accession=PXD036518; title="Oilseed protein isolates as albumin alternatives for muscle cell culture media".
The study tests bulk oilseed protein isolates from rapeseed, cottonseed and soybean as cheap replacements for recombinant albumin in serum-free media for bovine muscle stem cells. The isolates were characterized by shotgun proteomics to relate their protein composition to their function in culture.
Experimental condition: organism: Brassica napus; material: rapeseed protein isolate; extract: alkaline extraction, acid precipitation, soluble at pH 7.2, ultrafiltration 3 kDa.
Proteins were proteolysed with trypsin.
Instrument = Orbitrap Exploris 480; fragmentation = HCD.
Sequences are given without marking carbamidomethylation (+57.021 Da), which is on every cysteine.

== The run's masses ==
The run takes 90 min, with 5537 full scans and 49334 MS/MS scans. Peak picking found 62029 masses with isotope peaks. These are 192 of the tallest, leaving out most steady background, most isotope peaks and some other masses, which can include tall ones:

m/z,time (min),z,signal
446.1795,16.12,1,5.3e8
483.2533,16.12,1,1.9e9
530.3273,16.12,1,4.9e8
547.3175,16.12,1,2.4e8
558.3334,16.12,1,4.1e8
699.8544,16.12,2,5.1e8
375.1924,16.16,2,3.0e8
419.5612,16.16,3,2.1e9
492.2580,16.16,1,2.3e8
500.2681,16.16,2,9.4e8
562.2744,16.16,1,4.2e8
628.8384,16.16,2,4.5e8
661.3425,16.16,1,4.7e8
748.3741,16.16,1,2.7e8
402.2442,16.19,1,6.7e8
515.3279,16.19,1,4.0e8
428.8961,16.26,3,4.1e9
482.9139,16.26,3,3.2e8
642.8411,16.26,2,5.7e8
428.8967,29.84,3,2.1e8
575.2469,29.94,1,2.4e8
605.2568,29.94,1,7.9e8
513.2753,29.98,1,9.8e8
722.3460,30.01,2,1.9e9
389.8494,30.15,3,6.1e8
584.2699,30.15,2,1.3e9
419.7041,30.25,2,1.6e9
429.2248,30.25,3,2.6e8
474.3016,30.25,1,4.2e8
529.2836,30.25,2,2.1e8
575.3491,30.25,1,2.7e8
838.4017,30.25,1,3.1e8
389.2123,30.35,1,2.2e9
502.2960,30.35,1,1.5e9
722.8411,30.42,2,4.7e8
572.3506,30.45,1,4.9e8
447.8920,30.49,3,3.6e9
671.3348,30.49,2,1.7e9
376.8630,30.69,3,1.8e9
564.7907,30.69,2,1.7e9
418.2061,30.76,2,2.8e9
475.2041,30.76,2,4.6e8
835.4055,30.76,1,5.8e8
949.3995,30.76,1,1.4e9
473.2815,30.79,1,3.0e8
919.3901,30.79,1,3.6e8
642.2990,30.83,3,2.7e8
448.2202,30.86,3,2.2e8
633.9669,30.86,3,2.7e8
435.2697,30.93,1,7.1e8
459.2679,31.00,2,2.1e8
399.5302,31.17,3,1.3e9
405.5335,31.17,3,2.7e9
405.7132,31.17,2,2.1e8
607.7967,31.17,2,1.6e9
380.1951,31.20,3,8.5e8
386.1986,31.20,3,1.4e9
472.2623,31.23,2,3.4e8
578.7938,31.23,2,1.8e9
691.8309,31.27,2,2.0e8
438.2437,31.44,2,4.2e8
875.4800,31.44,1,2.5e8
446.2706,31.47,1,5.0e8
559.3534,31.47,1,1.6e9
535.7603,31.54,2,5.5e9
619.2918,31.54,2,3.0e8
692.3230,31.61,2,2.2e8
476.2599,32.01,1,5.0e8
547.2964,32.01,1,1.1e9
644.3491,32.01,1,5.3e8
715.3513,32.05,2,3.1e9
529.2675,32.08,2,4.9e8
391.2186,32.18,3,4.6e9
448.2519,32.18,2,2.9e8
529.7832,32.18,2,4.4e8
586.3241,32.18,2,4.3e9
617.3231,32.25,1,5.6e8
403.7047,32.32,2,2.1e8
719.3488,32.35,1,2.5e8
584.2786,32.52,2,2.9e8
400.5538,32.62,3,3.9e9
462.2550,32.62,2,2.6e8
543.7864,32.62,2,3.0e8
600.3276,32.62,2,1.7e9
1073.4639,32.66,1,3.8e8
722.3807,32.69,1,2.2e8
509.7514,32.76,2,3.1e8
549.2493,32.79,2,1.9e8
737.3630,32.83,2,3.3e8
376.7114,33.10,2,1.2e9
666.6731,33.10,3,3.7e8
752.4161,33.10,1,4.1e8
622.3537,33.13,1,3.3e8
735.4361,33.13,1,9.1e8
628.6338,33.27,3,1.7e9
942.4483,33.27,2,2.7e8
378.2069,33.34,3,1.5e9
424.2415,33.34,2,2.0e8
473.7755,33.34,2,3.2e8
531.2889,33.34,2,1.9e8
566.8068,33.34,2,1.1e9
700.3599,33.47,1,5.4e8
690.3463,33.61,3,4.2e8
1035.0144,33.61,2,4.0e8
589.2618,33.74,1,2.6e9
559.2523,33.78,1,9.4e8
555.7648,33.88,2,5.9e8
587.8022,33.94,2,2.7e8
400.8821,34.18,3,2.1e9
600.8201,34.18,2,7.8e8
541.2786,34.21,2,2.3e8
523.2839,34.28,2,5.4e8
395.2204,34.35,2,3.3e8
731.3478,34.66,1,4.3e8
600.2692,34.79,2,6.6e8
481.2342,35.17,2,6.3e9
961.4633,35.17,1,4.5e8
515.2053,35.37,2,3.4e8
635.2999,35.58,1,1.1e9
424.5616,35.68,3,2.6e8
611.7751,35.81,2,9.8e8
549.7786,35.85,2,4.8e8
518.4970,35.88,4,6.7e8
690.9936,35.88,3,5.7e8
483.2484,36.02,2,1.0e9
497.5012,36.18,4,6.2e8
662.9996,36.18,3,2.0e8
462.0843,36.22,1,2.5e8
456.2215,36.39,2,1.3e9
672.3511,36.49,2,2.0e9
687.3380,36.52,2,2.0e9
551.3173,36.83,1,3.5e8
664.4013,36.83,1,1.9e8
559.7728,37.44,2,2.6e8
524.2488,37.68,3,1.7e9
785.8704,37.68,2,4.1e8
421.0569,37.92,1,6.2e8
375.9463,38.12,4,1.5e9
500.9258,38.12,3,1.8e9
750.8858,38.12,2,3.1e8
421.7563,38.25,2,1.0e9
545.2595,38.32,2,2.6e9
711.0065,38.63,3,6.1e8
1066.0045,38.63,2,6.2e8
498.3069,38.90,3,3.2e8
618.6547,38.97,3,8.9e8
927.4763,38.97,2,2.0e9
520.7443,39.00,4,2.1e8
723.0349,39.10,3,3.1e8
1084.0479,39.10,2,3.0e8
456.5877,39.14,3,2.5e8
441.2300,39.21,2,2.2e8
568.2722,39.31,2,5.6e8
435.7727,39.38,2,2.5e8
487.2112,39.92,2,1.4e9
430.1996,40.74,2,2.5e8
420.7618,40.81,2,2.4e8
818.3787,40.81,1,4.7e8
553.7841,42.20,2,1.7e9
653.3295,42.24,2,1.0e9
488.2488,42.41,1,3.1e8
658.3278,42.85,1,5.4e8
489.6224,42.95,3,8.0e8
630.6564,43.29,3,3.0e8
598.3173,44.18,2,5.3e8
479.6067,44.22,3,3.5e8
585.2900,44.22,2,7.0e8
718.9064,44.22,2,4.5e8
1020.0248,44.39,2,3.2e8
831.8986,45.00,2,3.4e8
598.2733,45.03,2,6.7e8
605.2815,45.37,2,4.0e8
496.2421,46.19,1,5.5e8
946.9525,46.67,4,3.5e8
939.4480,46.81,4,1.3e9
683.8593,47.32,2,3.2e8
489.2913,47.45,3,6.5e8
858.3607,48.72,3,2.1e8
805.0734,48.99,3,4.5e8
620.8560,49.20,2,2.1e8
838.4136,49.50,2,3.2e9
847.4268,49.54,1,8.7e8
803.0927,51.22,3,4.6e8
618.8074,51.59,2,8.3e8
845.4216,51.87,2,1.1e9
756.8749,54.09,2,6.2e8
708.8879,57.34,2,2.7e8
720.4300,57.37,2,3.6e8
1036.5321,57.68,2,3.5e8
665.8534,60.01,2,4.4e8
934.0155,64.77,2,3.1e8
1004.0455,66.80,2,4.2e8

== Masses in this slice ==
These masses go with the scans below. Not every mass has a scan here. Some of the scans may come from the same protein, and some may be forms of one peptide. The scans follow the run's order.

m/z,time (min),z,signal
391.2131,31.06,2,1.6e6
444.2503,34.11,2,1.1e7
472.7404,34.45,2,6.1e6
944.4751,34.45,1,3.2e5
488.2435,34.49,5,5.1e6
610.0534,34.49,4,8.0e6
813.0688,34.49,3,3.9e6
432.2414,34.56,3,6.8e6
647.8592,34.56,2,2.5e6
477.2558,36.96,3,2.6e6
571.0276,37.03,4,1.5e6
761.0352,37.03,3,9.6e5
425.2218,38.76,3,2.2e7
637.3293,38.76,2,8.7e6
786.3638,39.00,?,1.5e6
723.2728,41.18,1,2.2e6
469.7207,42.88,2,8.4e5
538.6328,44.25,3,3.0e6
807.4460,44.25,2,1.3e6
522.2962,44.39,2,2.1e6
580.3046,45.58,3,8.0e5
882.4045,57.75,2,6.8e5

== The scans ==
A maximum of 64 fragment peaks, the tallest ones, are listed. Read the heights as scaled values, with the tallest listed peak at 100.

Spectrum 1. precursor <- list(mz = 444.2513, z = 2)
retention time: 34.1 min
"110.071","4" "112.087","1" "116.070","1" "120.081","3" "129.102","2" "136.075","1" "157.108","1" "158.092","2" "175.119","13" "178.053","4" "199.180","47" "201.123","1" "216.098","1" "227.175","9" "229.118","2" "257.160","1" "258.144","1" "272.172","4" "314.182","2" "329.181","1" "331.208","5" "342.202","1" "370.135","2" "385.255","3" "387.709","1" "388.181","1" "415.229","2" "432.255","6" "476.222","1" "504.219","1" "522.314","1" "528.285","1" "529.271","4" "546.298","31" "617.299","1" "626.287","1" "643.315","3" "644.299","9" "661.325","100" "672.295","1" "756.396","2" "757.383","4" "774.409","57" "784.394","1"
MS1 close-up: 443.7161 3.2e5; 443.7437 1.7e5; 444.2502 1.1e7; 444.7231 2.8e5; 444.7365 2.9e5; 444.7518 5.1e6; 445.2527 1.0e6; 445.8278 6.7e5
Peaks accounted for: 112.087 [immonium R-17] | 157.108 [y1-18] | 158.092 [y1-17] | 175.119 [y1] | 199.180 [a2] | 201.123 [internal-LD-28] | 216.098 [internal-NT] | 227.175 [b2] | 229.118 [internal-LD] | 257.160 [y2-17] | 258.144 [internal-TGV] | 314.182 [y3-17] | 331.208 [y3] | 342.202 [b3] | 387.709 [y7^2] | 415.229 [y4-17] | 432.255 [y4] | 528.285 [y5-18] | 529.271 [y5-17] | 546.298 [y5] | 643.315 [y6-18] | 644.299 [y6-17] | 661.325 [y6] | 756.396 [y7-18] | 757.383 [y7-17] | 774.409 [y7]
Candidate: ILDNTGVR
ID confidence: 99%

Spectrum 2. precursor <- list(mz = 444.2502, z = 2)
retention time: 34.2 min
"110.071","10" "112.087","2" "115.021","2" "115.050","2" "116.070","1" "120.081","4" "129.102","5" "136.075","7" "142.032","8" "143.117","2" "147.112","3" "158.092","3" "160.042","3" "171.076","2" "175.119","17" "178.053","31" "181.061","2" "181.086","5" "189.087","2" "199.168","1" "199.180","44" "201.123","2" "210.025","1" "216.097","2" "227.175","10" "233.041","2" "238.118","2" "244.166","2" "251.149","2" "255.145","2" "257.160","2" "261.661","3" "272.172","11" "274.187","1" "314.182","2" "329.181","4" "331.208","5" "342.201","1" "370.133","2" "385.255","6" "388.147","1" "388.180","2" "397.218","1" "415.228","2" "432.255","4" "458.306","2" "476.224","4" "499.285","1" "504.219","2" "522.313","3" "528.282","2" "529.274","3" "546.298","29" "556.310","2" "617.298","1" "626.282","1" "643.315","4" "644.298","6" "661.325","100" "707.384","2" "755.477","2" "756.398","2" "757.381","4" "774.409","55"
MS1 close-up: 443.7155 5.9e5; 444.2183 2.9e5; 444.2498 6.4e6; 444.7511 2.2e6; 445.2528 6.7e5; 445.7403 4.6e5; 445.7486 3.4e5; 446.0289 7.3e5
Same precursor as scan 1 and at about the same time. Recurring here: scan 1's b2, b3, y1, y3, y4, y5, y6 and y7.
Peaks accounted for: 112.087 [immonium R-17] | 158.092 [y1-17] | 175.119 [y1] | 199.180 [a2] | 216.097 [internal-NT] | 227.175 [b2] | 257.160 [y2-17] | 274.187 [y2] | 314.182 [y3-17] | 331.208 [y3] | 342.201 [b3] | 388.147 [internal-DNTG] | 415.228 [y4-17] | 432.255 [y4] | 528.282 [y5-18] | 529.274 [y5-17] | 546.298 [y5] | 643.315 [y6-18] | 644.298 [y6-17] | 661.325 [y6] | 756.398 [y7-18] | 757.381 [y7-17] | 774.409 [y7]
Candidate: ILDNTGVR
ID confidence: 99%

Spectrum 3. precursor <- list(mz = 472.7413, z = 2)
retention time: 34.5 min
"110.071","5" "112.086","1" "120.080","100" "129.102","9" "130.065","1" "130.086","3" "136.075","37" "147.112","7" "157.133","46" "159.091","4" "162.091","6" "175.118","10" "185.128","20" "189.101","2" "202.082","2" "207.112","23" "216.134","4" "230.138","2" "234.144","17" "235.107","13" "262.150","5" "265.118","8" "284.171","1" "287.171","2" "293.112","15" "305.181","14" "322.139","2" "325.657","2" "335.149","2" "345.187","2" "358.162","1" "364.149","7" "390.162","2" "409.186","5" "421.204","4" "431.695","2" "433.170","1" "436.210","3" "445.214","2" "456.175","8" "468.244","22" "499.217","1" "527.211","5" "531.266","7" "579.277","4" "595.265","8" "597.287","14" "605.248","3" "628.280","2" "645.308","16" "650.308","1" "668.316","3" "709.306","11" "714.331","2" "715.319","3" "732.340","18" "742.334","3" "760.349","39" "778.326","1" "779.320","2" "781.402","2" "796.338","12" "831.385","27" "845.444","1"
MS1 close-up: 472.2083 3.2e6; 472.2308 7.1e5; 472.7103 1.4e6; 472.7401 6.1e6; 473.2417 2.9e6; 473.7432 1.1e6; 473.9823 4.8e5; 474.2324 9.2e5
Peaks accounted for: 129.102 [y1-18] | 130.086 [y1-17] | 136.075 [immonium Y] | 147.112 [y1] | 157.133 [a2] | 185.128 [b2] | 207.112 [internal-AY-28] | 216.134 [y2-18] | 234.144 [y2] | 235.107 [internal-AY] | 265.118 [internal-YE-28] | 287.171 [y3-18] | 293.112 [internal-YE] | 305.181 [y3] | 322.139 [internal-YAS] | 364.149 [internal-AYE] | 456.175 [internal-YEY] | 468.244 [y4] | 527.211 [internal-AYEY] | 579.277 [y5-18] | 597.287 [y5] | 742.334 [y6-18] | 760.349 [y6] | 831.385 [y7]
Candidate: LAYEYASK
ID confidence: 99%

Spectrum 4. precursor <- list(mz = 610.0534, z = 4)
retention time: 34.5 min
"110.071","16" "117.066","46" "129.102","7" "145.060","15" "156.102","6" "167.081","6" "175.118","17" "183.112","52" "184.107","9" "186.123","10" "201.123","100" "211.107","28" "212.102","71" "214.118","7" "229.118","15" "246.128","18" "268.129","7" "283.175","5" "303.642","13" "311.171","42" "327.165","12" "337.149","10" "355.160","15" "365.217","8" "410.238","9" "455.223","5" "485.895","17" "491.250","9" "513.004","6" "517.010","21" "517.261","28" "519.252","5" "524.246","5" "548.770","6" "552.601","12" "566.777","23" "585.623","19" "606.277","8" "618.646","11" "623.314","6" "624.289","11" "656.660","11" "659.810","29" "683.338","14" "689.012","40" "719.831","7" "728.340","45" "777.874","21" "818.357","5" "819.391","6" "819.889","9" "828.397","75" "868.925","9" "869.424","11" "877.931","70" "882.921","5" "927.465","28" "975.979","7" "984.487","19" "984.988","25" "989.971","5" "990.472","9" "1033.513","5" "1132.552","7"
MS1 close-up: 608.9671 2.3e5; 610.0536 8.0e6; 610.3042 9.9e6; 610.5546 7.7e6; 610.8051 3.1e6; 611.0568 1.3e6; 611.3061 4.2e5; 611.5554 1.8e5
Peaks accounted for: 110.071 [immonium H] | 117.066 [internal-GS-28] | 145.060 [internal-GS] | 175.118 [y1] | 184.107 [internal-PN-28] | 186.123 [internal-NV-28] | 201.123 [a2] | 211.107 [b2-18] | 212.102 [internal-PN] | 214.118 [internal-NV] | 229.118 [b2] | 246.128 [y3^2] | 268.129 [b3-18] | 303.642 [y4^2] | 311.171 [internal-PNV] | 355.160 [b4-18] | 410.238 [internal-PNVV] | 485.895 [y12^3] | 491.250 [y3] | 552.601 [y14^3] | 566.777 [y9^2] | 585.623 [y15^3] | 606.277 [y4] | 618.646 [y16^3] | 624.289 [y10^2] | 656.660 [y17^3] | 659.810 [y11^2] | 683.338 [b7] | 689.012 [y18^3] | 719.831 [y12-17^2] | 728.340 [y12^2] | 777.874 [y13^2] | 818.357 [y6] | 819.391 [y14-18^2] | 819.889 [y14-17^2] | 828.397 [y14^2] | 868.925 [y15-18^2] | 869.424 [y15-17^2] | 877.931 [y15^2] | 927.465 [y16^2] | 975.979 [y17-17^2] | 984.487 [y17^2] | 984.988 [y17^2+i] | 1132.552 [y9]
Candidate: EVGSPNVVTVHADVSKPDDCRR
ID confidence: 99%

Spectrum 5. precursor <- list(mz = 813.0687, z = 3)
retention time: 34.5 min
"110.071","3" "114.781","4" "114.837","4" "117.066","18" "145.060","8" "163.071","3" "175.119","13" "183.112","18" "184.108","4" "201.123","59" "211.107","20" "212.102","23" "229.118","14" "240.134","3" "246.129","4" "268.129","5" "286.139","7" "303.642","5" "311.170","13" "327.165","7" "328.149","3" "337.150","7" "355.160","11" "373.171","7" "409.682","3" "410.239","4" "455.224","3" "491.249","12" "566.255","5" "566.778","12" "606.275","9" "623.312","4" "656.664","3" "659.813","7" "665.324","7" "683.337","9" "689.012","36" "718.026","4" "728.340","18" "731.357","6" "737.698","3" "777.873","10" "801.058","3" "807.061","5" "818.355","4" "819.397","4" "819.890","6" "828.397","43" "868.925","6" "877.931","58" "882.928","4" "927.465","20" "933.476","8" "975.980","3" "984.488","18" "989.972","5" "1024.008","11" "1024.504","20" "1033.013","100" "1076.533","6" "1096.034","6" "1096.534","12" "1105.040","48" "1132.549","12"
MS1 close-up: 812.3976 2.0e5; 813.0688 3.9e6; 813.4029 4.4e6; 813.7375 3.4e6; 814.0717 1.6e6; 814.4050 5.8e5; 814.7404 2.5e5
Same neutral mass as scan 4, in a different charge state and at about the same time. Shared peaks include scan 4's y9^2, y11^2, y12^2, y13^2, y14^2, y15^2, y16^2 and y17^2.
Peaks accounted for: 110.071 [immonium H] | 117.066 [internal-GS-28] | 145.060 [internal-GS] | 175.119 [y1] | 184.108 [internal-PN-28] | 201.123 [a2] | 211.107 [b2-18] | 212.102 [internal-PN] | 229.118 [b2] | 246.129 [y3^2] | 268.129 [b3-18] | 286.139 [b3] | 303.642 [y4^2] | 311.170 [internal-PNV] | 355.160 [b4-18] | 373.171 [b4] | 409.682 [y6^2] | 410.239 [internal-PNVV] | 491.249 [y3] | 566.255 [b6-18] | 566.778 [y9^2] | 606.275 [y4] | 659.813 [y11^2] | 665.324 [b7-18] | 683.337 [b7] | 718.026 [y19^3] | 728.340 [y12^2] | 777.873 [y13^2] | 807.061 [precursor-18^3] | 818.355 [y6] | 819.397 [y14-18^2] | 819.890 [y14-17^2] | 828.397 [y14^2] | 868.925 [y15-18^2] | 877.931 [y15^2] | 927.465 [y16^2] | 975.980 [y17-17^2] | 984.488 [y17^2] | 1024.008 [y18-18^2] | 1024.504 [y18-17^2] | 1033.013 [y18^2] | 1076.533 [y19^2] | 1096.034 [y20-18^2] | 1096.534 [y20-17^2] | 1105.040 [y20^2] | 1132.549 [y9]
Candidate: EVGSPNVVTVHADVSKPDDCRR
ID confidence: 99%

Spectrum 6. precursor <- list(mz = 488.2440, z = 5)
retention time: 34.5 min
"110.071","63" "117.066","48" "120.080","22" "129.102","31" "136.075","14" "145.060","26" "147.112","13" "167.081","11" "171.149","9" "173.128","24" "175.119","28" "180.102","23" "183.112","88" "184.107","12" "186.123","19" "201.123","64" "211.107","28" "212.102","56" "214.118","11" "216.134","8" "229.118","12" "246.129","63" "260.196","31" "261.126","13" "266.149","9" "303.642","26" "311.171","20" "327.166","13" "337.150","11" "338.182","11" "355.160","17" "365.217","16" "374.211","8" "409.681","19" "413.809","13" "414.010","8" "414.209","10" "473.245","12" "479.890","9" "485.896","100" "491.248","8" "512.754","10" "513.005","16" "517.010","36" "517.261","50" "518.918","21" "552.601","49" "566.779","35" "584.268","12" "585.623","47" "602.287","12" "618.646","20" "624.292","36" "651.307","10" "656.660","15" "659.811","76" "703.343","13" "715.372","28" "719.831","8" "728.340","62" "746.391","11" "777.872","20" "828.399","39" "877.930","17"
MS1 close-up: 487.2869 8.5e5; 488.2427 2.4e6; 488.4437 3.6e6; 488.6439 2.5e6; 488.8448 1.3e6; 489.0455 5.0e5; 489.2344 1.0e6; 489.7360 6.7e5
Same neutral mass as scan 5, at another charge and at about the same time. Shared peaks include that scan's y4^2, y6^2, y9^2, y11^2, y12^2, y13^2, y14^2 and y15^2.
Peaks accounted for: 110.071 [immonium H] | 117.066 [internal-GS-28] | 145.060 [internal-GS] | 175.119 [y1] | 184.107 [internal-PN-28] | 186.123 [internal-NV-28] | 201.123 [a2] | 211.107 [b2-18] | 212.102 [internal-PN] | 214.118 [internal-NV] | 216.134 [internal-SK] | 229.118 [b2] | 246.129 [y3^2] | 303.642 [y4^2] | 311.171 [internal-PNV] | 338.182 [internal-TVH] | 355.160 [b4-18] | 409.681 [y6^2] | 485.896 [y12^3] | 491.248 [y3] | 518.918 [y13^3] | 552.601 [y14^3] | 566.779 [y9^2] | 584.268 [b6] | 585.623 [y15^3] | 618.646 [y16^3] | 624.292 [y10^2] | 656.660 [y17^3] | 659.811 [y11^2] | 719.831 [y12-17^2] | 728.340 [y12^2] | 777.872 [y13^2] | 828.399 [y14^2] | 877.930 [y15^2]
Candidate: EVGSPNVVTVHADVSKPDDCRR
ID confidence: 99%

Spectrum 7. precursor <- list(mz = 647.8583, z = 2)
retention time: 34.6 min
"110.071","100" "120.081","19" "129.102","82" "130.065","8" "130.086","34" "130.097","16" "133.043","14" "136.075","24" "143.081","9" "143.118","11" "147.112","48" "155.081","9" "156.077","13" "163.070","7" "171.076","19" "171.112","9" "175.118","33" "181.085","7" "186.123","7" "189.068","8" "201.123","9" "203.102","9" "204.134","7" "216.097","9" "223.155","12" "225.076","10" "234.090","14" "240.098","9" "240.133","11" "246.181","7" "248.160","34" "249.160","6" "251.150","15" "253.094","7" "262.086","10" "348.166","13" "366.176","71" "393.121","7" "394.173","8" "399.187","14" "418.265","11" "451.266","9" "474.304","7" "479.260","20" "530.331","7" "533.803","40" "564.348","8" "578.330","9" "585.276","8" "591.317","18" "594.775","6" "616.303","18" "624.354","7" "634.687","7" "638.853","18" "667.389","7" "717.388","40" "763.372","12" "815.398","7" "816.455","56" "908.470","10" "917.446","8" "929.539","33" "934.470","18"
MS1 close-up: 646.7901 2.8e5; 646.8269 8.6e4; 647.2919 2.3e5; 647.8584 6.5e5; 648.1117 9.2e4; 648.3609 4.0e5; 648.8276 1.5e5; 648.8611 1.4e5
Peaks accounted for: 110.071 [immonium H] | 129.102 [y1-18] | 130.086 [y1-17] | 143.118 [internal-GI-28] | 147.112 [y1] | 171.112 [internal-GI] | 201.123 [a2] | 223.155 [internal-HL-28] | 248.160 [y2] | 251.150 [internal-HL] | 253.094 [internal-DH] | 348.166 [b3-18] | 366.176 [b3] | 418.265 [y4] | 451.266 [a4] | 479.260 [b4] | 533.803 [y10^2] | 578.330 [b5] | 591.317 [y11^2] | 638.853 [precursor-18^2] | 717.388 [y7] | 816.455 [y8] | 917.446 [b9-17] | 929.539 [y9] | 934.470 [b9]
Candidate: LDHLVNNAGITK
ID confidence: 99%

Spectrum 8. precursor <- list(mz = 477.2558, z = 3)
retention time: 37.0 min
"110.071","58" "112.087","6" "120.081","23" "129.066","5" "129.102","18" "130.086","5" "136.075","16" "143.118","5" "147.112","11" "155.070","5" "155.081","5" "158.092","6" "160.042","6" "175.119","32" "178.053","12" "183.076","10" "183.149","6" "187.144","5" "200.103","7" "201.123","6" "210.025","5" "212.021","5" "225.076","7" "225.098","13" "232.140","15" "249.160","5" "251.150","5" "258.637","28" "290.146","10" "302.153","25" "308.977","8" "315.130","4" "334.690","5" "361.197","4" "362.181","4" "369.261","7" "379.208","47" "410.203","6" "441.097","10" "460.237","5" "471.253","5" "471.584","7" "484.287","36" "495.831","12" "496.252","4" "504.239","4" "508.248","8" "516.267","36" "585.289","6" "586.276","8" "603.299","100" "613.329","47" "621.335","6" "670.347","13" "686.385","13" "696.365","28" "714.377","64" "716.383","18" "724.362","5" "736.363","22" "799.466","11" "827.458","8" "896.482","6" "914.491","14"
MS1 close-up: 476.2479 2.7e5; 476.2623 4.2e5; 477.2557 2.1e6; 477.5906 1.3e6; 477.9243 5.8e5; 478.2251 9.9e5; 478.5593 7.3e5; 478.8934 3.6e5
Peaks accounted for: 110.071 [immonium H] | 112.087 [immonium R-17] | 120.081 [immonium F] | 158.092 [y1-17] | 175.119 [y1] | 201.123 [internal-IS] | 225.098 [internal-SH] | 232.140 [y2] | 258.637 [y4^2] | 302.153 [y5^2] | 361.197 [y3-18] | 362.181 [y3-17] | 369.261 [b3] | 379.208 [y3] | 471.253 [precursor-18^3] | 471.584 [precursor-17^3] | 484.287 [b4] | 516.267 [y4] | 585.289 [y5-18] | 586.276 [y5-17] | 603.299 [y5] | 613.329 [b5] | 686.385 [a6] | 696.365 [b6-18] | 714.377 [b6] | 716.383 [y6] | 799.466 [a7] | 827.458 [b7] | 896.482 [b8-18] | 914.491 [b8]
Candidate: RIVDETISHFGR
ID confidence: 99%

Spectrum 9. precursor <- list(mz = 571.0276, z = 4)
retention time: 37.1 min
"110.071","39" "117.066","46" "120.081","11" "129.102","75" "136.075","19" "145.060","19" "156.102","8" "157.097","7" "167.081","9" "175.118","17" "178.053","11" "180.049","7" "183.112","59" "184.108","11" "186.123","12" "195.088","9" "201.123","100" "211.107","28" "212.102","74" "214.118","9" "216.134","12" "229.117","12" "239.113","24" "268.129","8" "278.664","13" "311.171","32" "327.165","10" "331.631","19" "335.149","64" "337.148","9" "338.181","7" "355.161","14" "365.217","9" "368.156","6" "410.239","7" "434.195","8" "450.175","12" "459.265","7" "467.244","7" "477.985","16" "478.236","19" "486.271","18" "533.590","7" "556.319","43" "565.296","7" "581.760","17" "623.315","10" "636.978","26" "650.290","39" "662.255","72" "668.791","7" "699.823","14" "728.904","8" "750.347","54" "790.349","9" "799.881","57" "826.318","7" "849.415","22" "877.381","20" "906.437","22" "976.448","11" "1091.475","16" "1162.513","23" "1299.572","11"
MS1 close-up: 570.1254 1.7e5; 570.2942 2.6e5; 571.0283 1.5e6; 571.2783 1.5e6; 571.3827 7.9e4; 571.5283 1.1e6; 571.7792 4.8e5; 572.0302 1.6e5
Against scan 6, this peptide measures about 156.10 Da lighter. Shared peaks include scan 6's b2 and y1. Moved by the same mass, divided by the ion's charge: that scan's y3 to 335.149 (y2 here), y6^2 to 331.631 (y5^2 here), y11^2 to 581.760 (y10^2 here), y12^2 to 650.290 (y11^2 here), y13^2 to 699.823 (y12^2 here).
Peaks accounted for: 110.071 [immonium H] | 117.066 [internal-GS-28] | 129.102 [internal-VG-28] | 145.060 [internal-GS] | 157.097 [internal-VG] | 175.118 [y1] | 184.108 [internal-PN-28] | 186.123 [internal-NV-28] | 201.123 [a2] | 211.107 [b2-18] | 212.102 [internal-PN] | 214.118 [internal-NV] | 216.134 [internal-SK] | 229.117 [b2] | 268.129 [b3-18] | 311.171 [internal-PNV] | 331.631 [y5^2] | 335.149 [y2] | 338.181 [internal-TVH] | 355.161 [b4-18] | 410.239 [internal-PNVV] | 450.175 [y3] | 533.590 [y14^3] | 581.760 [y10^2] | 636.978 [y17^3] | 650.290 [y11^2] | 662.255 [y5] | 699.823 [y12^2] | 750.347 [y13^2] | 790.349 [y6] | 799.881 [y14^2] | 849.415 [y15^2] | 877.381 [y7] | 906.437 [y16^2] | 976.448 [y8] | 1091.475 [y9] | 1162.513 [y10] | 1299.572 [y11]
Candidate: EVGSPNVVTVHADVSKPDDCR
ID confidence: 99%

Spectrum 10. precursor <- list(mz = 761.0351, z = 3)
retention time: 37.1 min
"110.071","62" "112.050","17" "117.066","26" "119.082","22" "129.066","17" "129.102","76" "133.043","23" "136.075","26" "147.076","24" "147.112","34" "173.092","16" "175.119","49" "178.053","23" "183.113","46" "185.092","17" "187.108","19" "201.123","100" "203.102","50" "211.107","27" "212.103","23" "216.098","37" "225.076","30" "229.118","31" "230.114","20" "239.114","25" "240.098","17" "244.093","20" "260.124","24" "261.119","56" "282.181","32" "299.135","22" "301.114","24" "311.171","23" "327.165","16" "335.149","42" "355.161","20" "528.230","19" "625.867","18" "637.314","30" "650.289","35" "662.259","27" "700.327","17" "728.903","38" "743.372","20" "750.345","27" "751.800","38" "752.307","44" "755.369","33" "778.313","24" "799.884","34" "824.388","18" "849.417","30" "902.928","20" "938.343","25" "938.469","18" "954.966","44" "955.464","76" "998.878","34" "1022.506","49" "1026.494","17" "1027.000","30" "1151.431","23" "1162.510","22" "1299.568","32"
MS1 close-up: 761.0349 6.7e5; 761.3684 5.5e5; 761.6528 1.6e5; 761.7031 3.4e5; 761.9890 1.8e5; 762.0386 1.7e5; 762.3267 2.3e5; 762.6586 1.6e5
Same neutral mass as scan 9, at another charge and at about the same time. The peaks in common include scan 9's y2, y5, y10, y11, y11^2, y13^2, y14^2 and y15^2.
Peaks accounted for: 110.071 [immonium H] | 133.043 [immonium C(cam)] | 175.119 [y1] | 201.123 [a2] | 211.107 [b2-18] | 229.118 [b2] | 299.135 [internal-SPN] | 311.171 [internal-PNV] | 335.149 [y2] | 355.161 [b4-18] | 650.289 [y11^2] | 662.259 [y5] | 750.345 [y13^2] | 799.884 [y14^2] | 849.417 [y15^2] | 954.966 [y17^2] | 955.464 [y17^2+i] | 1027.000 [y19^2] | 1162.510 [y10] | 1299.568 [y11]
Candidate: EVGSPNVVTVHADVSKPDDCR
ID confidence: 99%

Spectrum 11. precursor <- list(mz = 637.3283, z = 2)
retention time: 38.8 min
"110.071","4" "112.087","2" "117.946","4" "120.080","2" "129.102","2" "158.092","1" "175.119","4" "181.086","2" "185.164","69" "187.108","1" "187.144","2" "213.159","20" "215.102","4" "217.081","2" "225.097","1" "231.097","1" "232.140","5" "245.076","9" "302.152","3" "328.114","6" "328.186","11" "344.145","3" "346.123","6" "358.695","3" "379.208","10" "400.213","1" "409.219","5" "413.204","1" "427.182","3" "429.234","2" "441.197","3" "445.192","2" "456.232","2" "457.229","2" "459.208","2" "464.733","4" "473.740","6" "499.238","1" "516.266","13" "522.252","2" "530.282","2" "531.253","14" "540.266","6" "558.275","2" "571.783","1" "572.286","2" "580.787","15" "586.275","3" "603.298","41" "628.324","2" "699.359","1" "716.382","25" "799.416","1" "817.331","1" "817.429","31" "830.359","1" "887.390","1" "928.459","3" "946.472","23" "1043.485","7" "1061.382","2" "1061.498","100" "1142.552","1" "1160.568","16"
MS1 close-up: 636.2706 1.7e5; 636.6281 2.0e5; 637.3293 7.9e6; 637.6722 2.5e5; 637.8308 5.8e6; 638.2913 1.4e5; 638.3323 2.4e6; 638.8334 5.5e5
Compared with scan 8, the neutral mass is about 156.10 Da lighter. Shared peaks include scan 8's y1, y2, y3, y4, y5, y5^2 and y6. Moved by the same mass: that scan's b3 to 213.159 (b2 here), b4 to 328.186 (b3 here), b5 to 457.229 (b4 here), b6 to 558.275 (b5 here).
Peaks accounted for: 110.071 [immonium H] | 112.087 [immonium R-17] | 120.080 [immonium F] | 158.092 [y1-17] | 175.119 [y1] | 185.164 [a2] | 187.108 [internal-VD-28] | 213.159 [b2] | 215.102 [internal-VD] | 217.081 [internal-DE-28] | 225.097 [internal-SH] | 231.097 [internal-ET] | 232.140 [y2] | 245.076 [internal-DE] | 302.152 [y5^2] | 328.114 [internal-DET-18] | 328.186 [b3] | 344.145 [internal-VDE] | 346.123 [internal-DET] | 358.695 [y6^2] | 379.208 [y3] | 400.213 [y7-18^2] | 409.219 [y7^2] | 429.234 [a4] | 445.192 [internal-VDET] | 457.229 [b4] | 459.208 [internal-DETI] | 464.733 [y8-18^2] | 473.740 [y8^2] | 499.238 [y4-17] | 516.266 [y4] | 522.252 [y9-18^2] | 530.282 [a5] | 531.253 [y9^2] | 540.266 [b5-18] | 558.275 [b5] | 571.783 [y10-18^2] | 572.286 [y10-18^2+i] | 580.787 [y10^2] | 586.275 [y5-17] | 603.298 [y5] | 628.324 [precursor-18^2] | 699.359 [y6-17] | 716.382 [y6] | 799.416 [y7-18] | 817.429 [y7] | 928.459 [y8-18] | 946.472 [y8] | 1043.485 [y9-18] | 1061.498 [y9] | 1142.552 [y10-18] | 1160.568 [y10]
Candidate: IVDETISHFGR
ID confidence: 99%

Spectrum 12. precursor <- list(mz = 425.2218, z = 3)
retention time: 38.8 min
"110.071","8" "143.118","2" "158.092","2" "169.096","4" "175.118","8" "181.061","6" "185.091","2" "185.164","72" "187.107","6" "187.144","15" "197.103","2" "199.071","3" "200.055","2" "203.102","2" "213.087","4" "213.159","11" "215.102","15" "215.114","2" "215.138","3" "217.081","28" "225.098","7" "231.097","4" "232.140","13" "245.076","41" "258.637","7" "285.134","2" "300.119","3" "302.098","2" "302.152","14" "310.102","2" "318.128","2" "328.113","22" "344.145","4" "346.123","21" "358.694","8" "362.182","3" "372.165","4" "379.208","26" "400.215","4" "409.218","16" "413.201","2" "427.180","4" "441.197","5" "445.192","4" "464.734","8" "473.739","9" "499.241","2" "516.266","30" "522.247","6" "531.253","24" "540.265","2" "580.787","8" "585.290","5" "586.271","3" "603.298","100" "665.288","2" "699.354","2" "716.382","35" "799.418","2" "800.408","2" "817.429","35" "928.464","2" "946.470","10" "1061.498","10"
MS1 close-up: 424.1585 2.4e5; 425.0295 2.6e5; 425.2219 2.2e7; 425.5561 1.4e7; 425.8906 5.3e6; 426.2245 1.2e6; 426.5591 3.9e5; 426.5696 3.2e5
The same neutral mass as scan 11, at another charge and at about the same time. The peaks in common include scan 11's y6^2, y7, y7^2, y8, y8^2, y9, y9^2 and y10^2.
Peaks accounted for: 110.071 [immonium H] | 158.092 [y1-17] | 175.118 [y1] | 185.164 [a2] | 187.107 [internal-VD-28] | 187.144 [internal-TI-28] | 197.103 [internal-SH-28] | 203.102 [internal-ET-28] | 213.087 [internal-ET-18] | 213.159 [b2] | 215.102 [internal-VD] | 215.114 [y2-17] | 215.138 [internal-TI] | 217.081 [internal-DE-28] | 225.098 [internal-SH] | 231.097 [internal-ET] | 232.140 [y2] | 245.076 [internal-DE] | 258.637 [y4^2] | 285.134 [internal-HF] | 302.152 [y5^2] | 328.113 [internal-DET-18] | 344.145 [internal-VDE] | 346.123 [internal-DET] | 358.694 [y6^2] | 362.182 [y3-17] | 372.165 [internal-SHF] | 379.208 [y3] | 400.215 [y7-18^2] | 409.218 [y7^2] | 445.192 [internal-VDET] | 464.734 [y8-18^2] | 473.739 [y8^2] | 499.241 [y4-17] | 516.266 [y4] | 522.247 [y9-18^2] | 531.253 [y9^2] | 540.265 [b5-18] | 580.787 [y10^2] | 585.290 [y5-18] | 586.271 [y5-17] | 603.298 [y5] | 699.354 [y6-17] | 716.382 [y6] | 799.418 [y7-18] | 800.408 [y7-17] | 817.429 [y7] | 928.464 [y8-18] | 946.470 [y8] | 1061.498 [y9]
Candidate: IVDETISHFGR
ID confidence: 99%

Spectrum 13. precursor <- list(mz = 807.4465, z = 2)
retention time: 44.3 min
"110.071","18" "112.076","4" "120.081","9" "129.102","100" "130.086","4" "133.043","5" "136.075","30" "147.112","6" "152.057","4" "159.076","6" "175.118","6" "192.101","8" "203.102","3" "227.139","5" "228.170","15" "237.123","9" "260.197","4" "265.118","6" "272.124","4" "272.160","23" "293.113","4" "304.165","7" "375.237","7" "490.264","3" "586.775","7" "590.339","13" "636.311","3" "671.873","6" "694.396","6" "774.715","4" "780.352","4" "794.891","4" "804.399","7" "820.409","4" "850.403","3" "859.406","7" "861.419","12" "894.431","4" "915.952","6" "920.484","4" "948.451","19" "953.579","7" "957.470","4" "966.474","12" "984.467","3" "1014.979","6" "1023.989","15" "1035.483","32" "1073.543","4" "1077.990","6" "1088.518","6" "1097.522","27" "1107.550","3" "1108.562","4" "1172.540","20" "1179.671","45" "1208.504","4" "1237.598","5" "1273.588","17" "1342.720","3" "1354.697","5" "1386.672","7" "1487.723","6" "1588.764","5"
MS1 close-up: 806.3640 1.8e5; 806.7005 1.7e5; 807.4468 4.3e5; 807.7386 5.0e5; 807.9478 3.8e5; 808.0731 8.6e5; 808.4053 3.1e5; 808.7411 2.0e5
Peaks accounted for: 129.102 [y1-18] | 130.086 [y1-17] | 136.075 [immonium Y] | 147.112 [y1] | 159.076 [b2] | 260.197 [y2] | 272.160 [b3] | 590.339 [y10^2] | 671.873 [y11^2] | 953.579 [y8] | 1179.671 [y10] | 1354.697 [b12]
Candidate: SALYPEPIRTPEIK
ID confidence: 90%
Probably co-isolated: VKFNTIETTLTHSSGPASYGGPR [z=3] - 175.118 [y1] | 228.170 [b2] | 375.237 [b3] | 636.311 [y6] | 804.399 [y8] | 861.419 [y9] | 948.451 [y10] | 1035.483 [y11] | 1172.540 [y12] | 1273.588 [y13] | 1386.672 [y14] | 1487.723 [y15] | 1588.764 [y16]

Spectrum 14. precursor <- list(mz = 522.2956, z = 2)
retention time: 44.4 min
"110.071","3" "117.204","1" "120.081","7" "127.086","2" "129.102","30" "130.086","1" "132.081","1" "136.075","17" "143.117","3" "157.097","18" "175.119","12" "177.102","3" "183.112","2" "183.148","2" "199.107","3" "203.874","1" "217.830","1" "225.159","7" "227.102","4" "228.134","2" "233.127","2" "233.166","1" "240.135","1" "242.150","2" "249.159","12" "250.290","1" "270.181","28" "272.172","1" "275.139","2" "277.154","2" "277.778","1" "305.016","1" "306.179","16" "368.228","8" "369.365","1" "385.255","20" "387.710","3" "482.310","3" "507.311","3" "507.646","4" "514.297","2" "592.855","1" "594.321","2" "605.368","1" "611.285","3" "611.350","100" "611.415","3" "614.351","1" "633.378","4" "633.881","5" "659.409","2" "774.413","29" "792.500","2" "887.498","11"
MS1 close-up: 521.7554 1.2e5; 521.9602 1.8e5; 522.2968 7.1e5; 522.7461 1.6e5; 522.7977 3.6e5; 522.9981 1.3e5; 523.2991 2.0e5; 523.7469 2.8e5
Peaks accounted for: 129.102 [a2] | 136.075 [immonium Y] | 157.097 [b2] | 175.119 [y1] | 199.107 [internal-PE-28] | 227.102 [internal-PE] | 249.159 [internal-LY-28] | 270.181 [b3] | 277.154 [internal-LY] | 306.179 [y5^2] | 368.228 [y3-17] | 385.255 [y3] | 387.710 [y6^2] | 514.297 [y4] | 594.321 [y5-17] | 611.350 [y5] | 774.413 [y6] | 887.498 [y7]
Candidate: GVLYPEPIR
ID confidence: 99%

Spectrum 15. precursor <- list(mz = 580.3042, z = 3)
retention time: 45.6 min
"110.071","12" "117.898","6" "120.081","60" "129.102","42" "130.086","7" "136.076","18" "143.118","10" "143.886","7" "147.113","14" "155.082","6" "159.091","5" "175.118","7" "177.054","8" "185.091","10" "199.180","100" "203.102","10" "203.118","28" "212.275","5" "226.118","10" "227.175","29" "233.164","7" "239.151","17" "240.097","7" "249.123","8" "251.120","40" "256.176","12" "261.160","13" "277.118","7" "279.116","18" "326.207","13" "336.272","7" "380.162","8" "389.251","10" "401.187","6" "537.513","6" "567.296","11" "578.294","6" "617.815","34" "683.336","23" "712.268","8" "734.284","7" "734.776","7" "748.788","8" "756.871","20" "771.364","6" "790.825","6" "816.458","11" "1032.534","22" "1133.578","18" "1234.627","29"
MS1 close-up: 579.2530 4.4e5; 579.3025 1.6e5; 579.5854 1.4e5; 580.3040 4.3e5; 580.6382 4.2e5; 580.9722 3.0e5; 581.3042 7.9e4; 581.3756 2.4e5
Peaks accounted for: 120.081 [immonium F] | 129.102 [y1-18] | 130.086 [y1-17] | 147.113 [y1] | 185.091 [internal-TT-18] | 199.180 [a2] | 203.102 [internal-TT] | 227.175 [b2] | 233.164 [internal-LF-28] | 251.120 [internal-FM-28] | 261.160 [internal-LF] | 279.116 [internal-FM] | 380.162 [internal-FMT] | 389.251 [y3] | 567.296 [y10^2] | 617.815 [y11^2] | 683.336 [y12^2] | 756.871 [y13^2] | 816.458 [y7] | 1032.534 [y9] | 1133.578 [y10] | 1234.627 [y11]
Candidate: LLFMTTSEENALNKK
ID confidence: 99%

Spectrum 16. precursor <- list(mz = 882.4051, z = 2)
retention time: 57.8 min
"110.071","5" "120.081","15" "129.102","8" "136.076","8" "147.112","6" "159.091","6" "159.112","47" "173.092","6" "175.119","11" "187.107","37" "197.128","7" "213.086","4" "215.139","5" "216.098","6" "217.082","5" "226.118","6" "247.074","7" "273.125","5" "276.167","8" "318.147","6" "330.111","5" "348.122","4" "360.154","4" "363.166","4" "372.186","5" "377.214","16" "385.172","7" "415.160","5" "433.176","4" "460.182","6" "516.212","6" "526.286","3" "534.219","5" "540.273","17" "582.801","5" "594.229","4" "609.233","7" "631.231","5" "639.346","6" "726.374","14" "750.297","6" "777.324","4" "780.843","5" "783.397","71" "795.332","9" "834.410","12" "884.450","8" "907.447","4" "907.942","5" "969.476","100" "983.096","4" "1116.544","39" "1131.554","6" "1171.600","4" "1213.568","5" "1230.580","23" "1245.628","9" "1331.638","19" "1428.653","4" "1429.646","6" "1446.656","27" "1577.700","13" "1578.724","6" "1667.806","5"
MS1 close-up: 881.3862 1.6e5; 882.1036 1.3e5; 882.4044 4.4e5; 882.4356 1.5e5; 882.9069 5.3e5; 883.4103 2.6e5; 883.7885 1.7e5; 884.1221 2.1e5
Peaks accounted for: 120.081 [immonium F] | 136.076 [immonium Y] | 159.091 [immonium W] | 159.112 [a2] | 175.119 [y1] | 187.107 [b2] | 216.098 [internal-TN] | 217.082 [internal-DT] | 247.074 [internal-MD] | 276.167 [y2] | 318.147 [b3] | 330.111 [internal-MDT-18] | 348.122 [internal-MDT] | 363.166 [internal-TNF] | 377.214 [y3] | 415.160 [b4-18] | 433.176 [b4] | 516.212 [b5-18] | 534.219 [b5] | 540.273 [y4] | 631.231 [b6-17] | 639.346 [y5] | 726.374 [y6] | 777.324 [b7-18] | 780.843 [y13-17^2] | 783.397 [y7] | 795.332 [b7] | 969.476 [y8] | 1116.544 [y9] | 1213.568 [y10-17] | 1230.580 [y10] | 1331.638 [y11] | 1428.653 [y12-18] | 1429.646 [y12-17] | 1446.656 [y12] | 1577.700 [y13]
Candidate: SVMDTNFWGSVYTTR
ID confidence: 99%

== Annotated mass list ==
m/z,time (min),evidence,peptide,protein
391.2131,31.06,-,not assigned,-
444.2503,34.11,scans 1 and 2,ILDNTGVR,a variant or close relative of BnaA02g11570D protein (A0A078FVB8)
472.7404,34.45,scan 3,LAYEYASK,BnaA02g11570D protein (A0A078FVB8)
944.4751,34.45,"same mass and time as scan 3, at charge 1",LAYEYASK,BnaA02g11570D protein (A0A078FVB8)
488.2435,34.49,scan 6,EVGSPNVVTVHADVSKPDDCRR,BnaA02g11570D protein (A0A078FVB8)
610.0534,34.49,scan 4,EVGSPNVVTVHADVSKPDDCRR,BnaA02g11570D protein (A0A078FVB8)
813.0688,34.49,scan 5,EVGSPNVVTVHADVSKPDDCRR,BnaA02g11570D protein (A0A078FVB8)
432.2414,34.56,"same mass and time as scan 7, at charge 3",LDHLVNNAGITK,a variant or close relative of BnaA02g11570D protein (A0A078FVB8)
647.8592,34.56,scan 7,LDHLVNNAGITK,a variant or close relative of BnaA02g11570D protein (A0A078FVB8)
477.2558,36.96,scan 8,RIVDETISHFGR,BnaA02g11570D protein (A0A078FVB8)
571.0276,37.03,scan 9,EVGSPNVVTVHADVSKPDDCR,BnaA02g11570D protein (A0A078FVB8)
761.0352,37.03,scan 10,EVGSPNVVTVHADVSKPDDCR,BnaA02g11570D protein (A0A078FVB8)
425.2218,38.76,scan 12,IVDETISHFGR,BnaA02g11570D protein (A0A078FVB8)
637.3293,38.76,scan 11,IVDETISHFGR,BnaA02g11570D protein (A0A078FVB8)
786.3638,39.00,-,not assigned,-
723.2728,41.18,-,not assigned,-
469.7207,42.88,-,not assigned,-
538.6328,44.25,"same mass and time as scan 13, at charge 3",SALYPEPIRTPEIK,a variant or close relative of BnaA02g11570D protein (A0A078FVB8)
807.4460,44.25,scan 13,SALYPEPIRTPEIK,a variant or close relative of BnaA02g11570D protein (A0A078FVB8)
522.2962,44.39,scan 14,GVLYPEPIR,a variant or close relative of BnaA02g11570D protein (A0A078FVB8)
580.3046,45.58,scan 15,LLFMTTSEENALNKK,a variant or close relative of BnaA02g11570D protein (A0A078FVB8)
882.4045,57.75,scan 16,SVMDTNFWGSVYTTR,a variant or close relative of BnaA02g11570D protein (A0A078FVB8)

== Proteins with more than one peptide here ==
- Scans 1, 2, 3, 4, 5, 6, 7, 8, 9, 10, 11, 12, 13, 14, 15 and 16: 11 peptides of BnaA02g11570D protein (BnaA02g11570D, A0A078FVB8) or of its close relatives.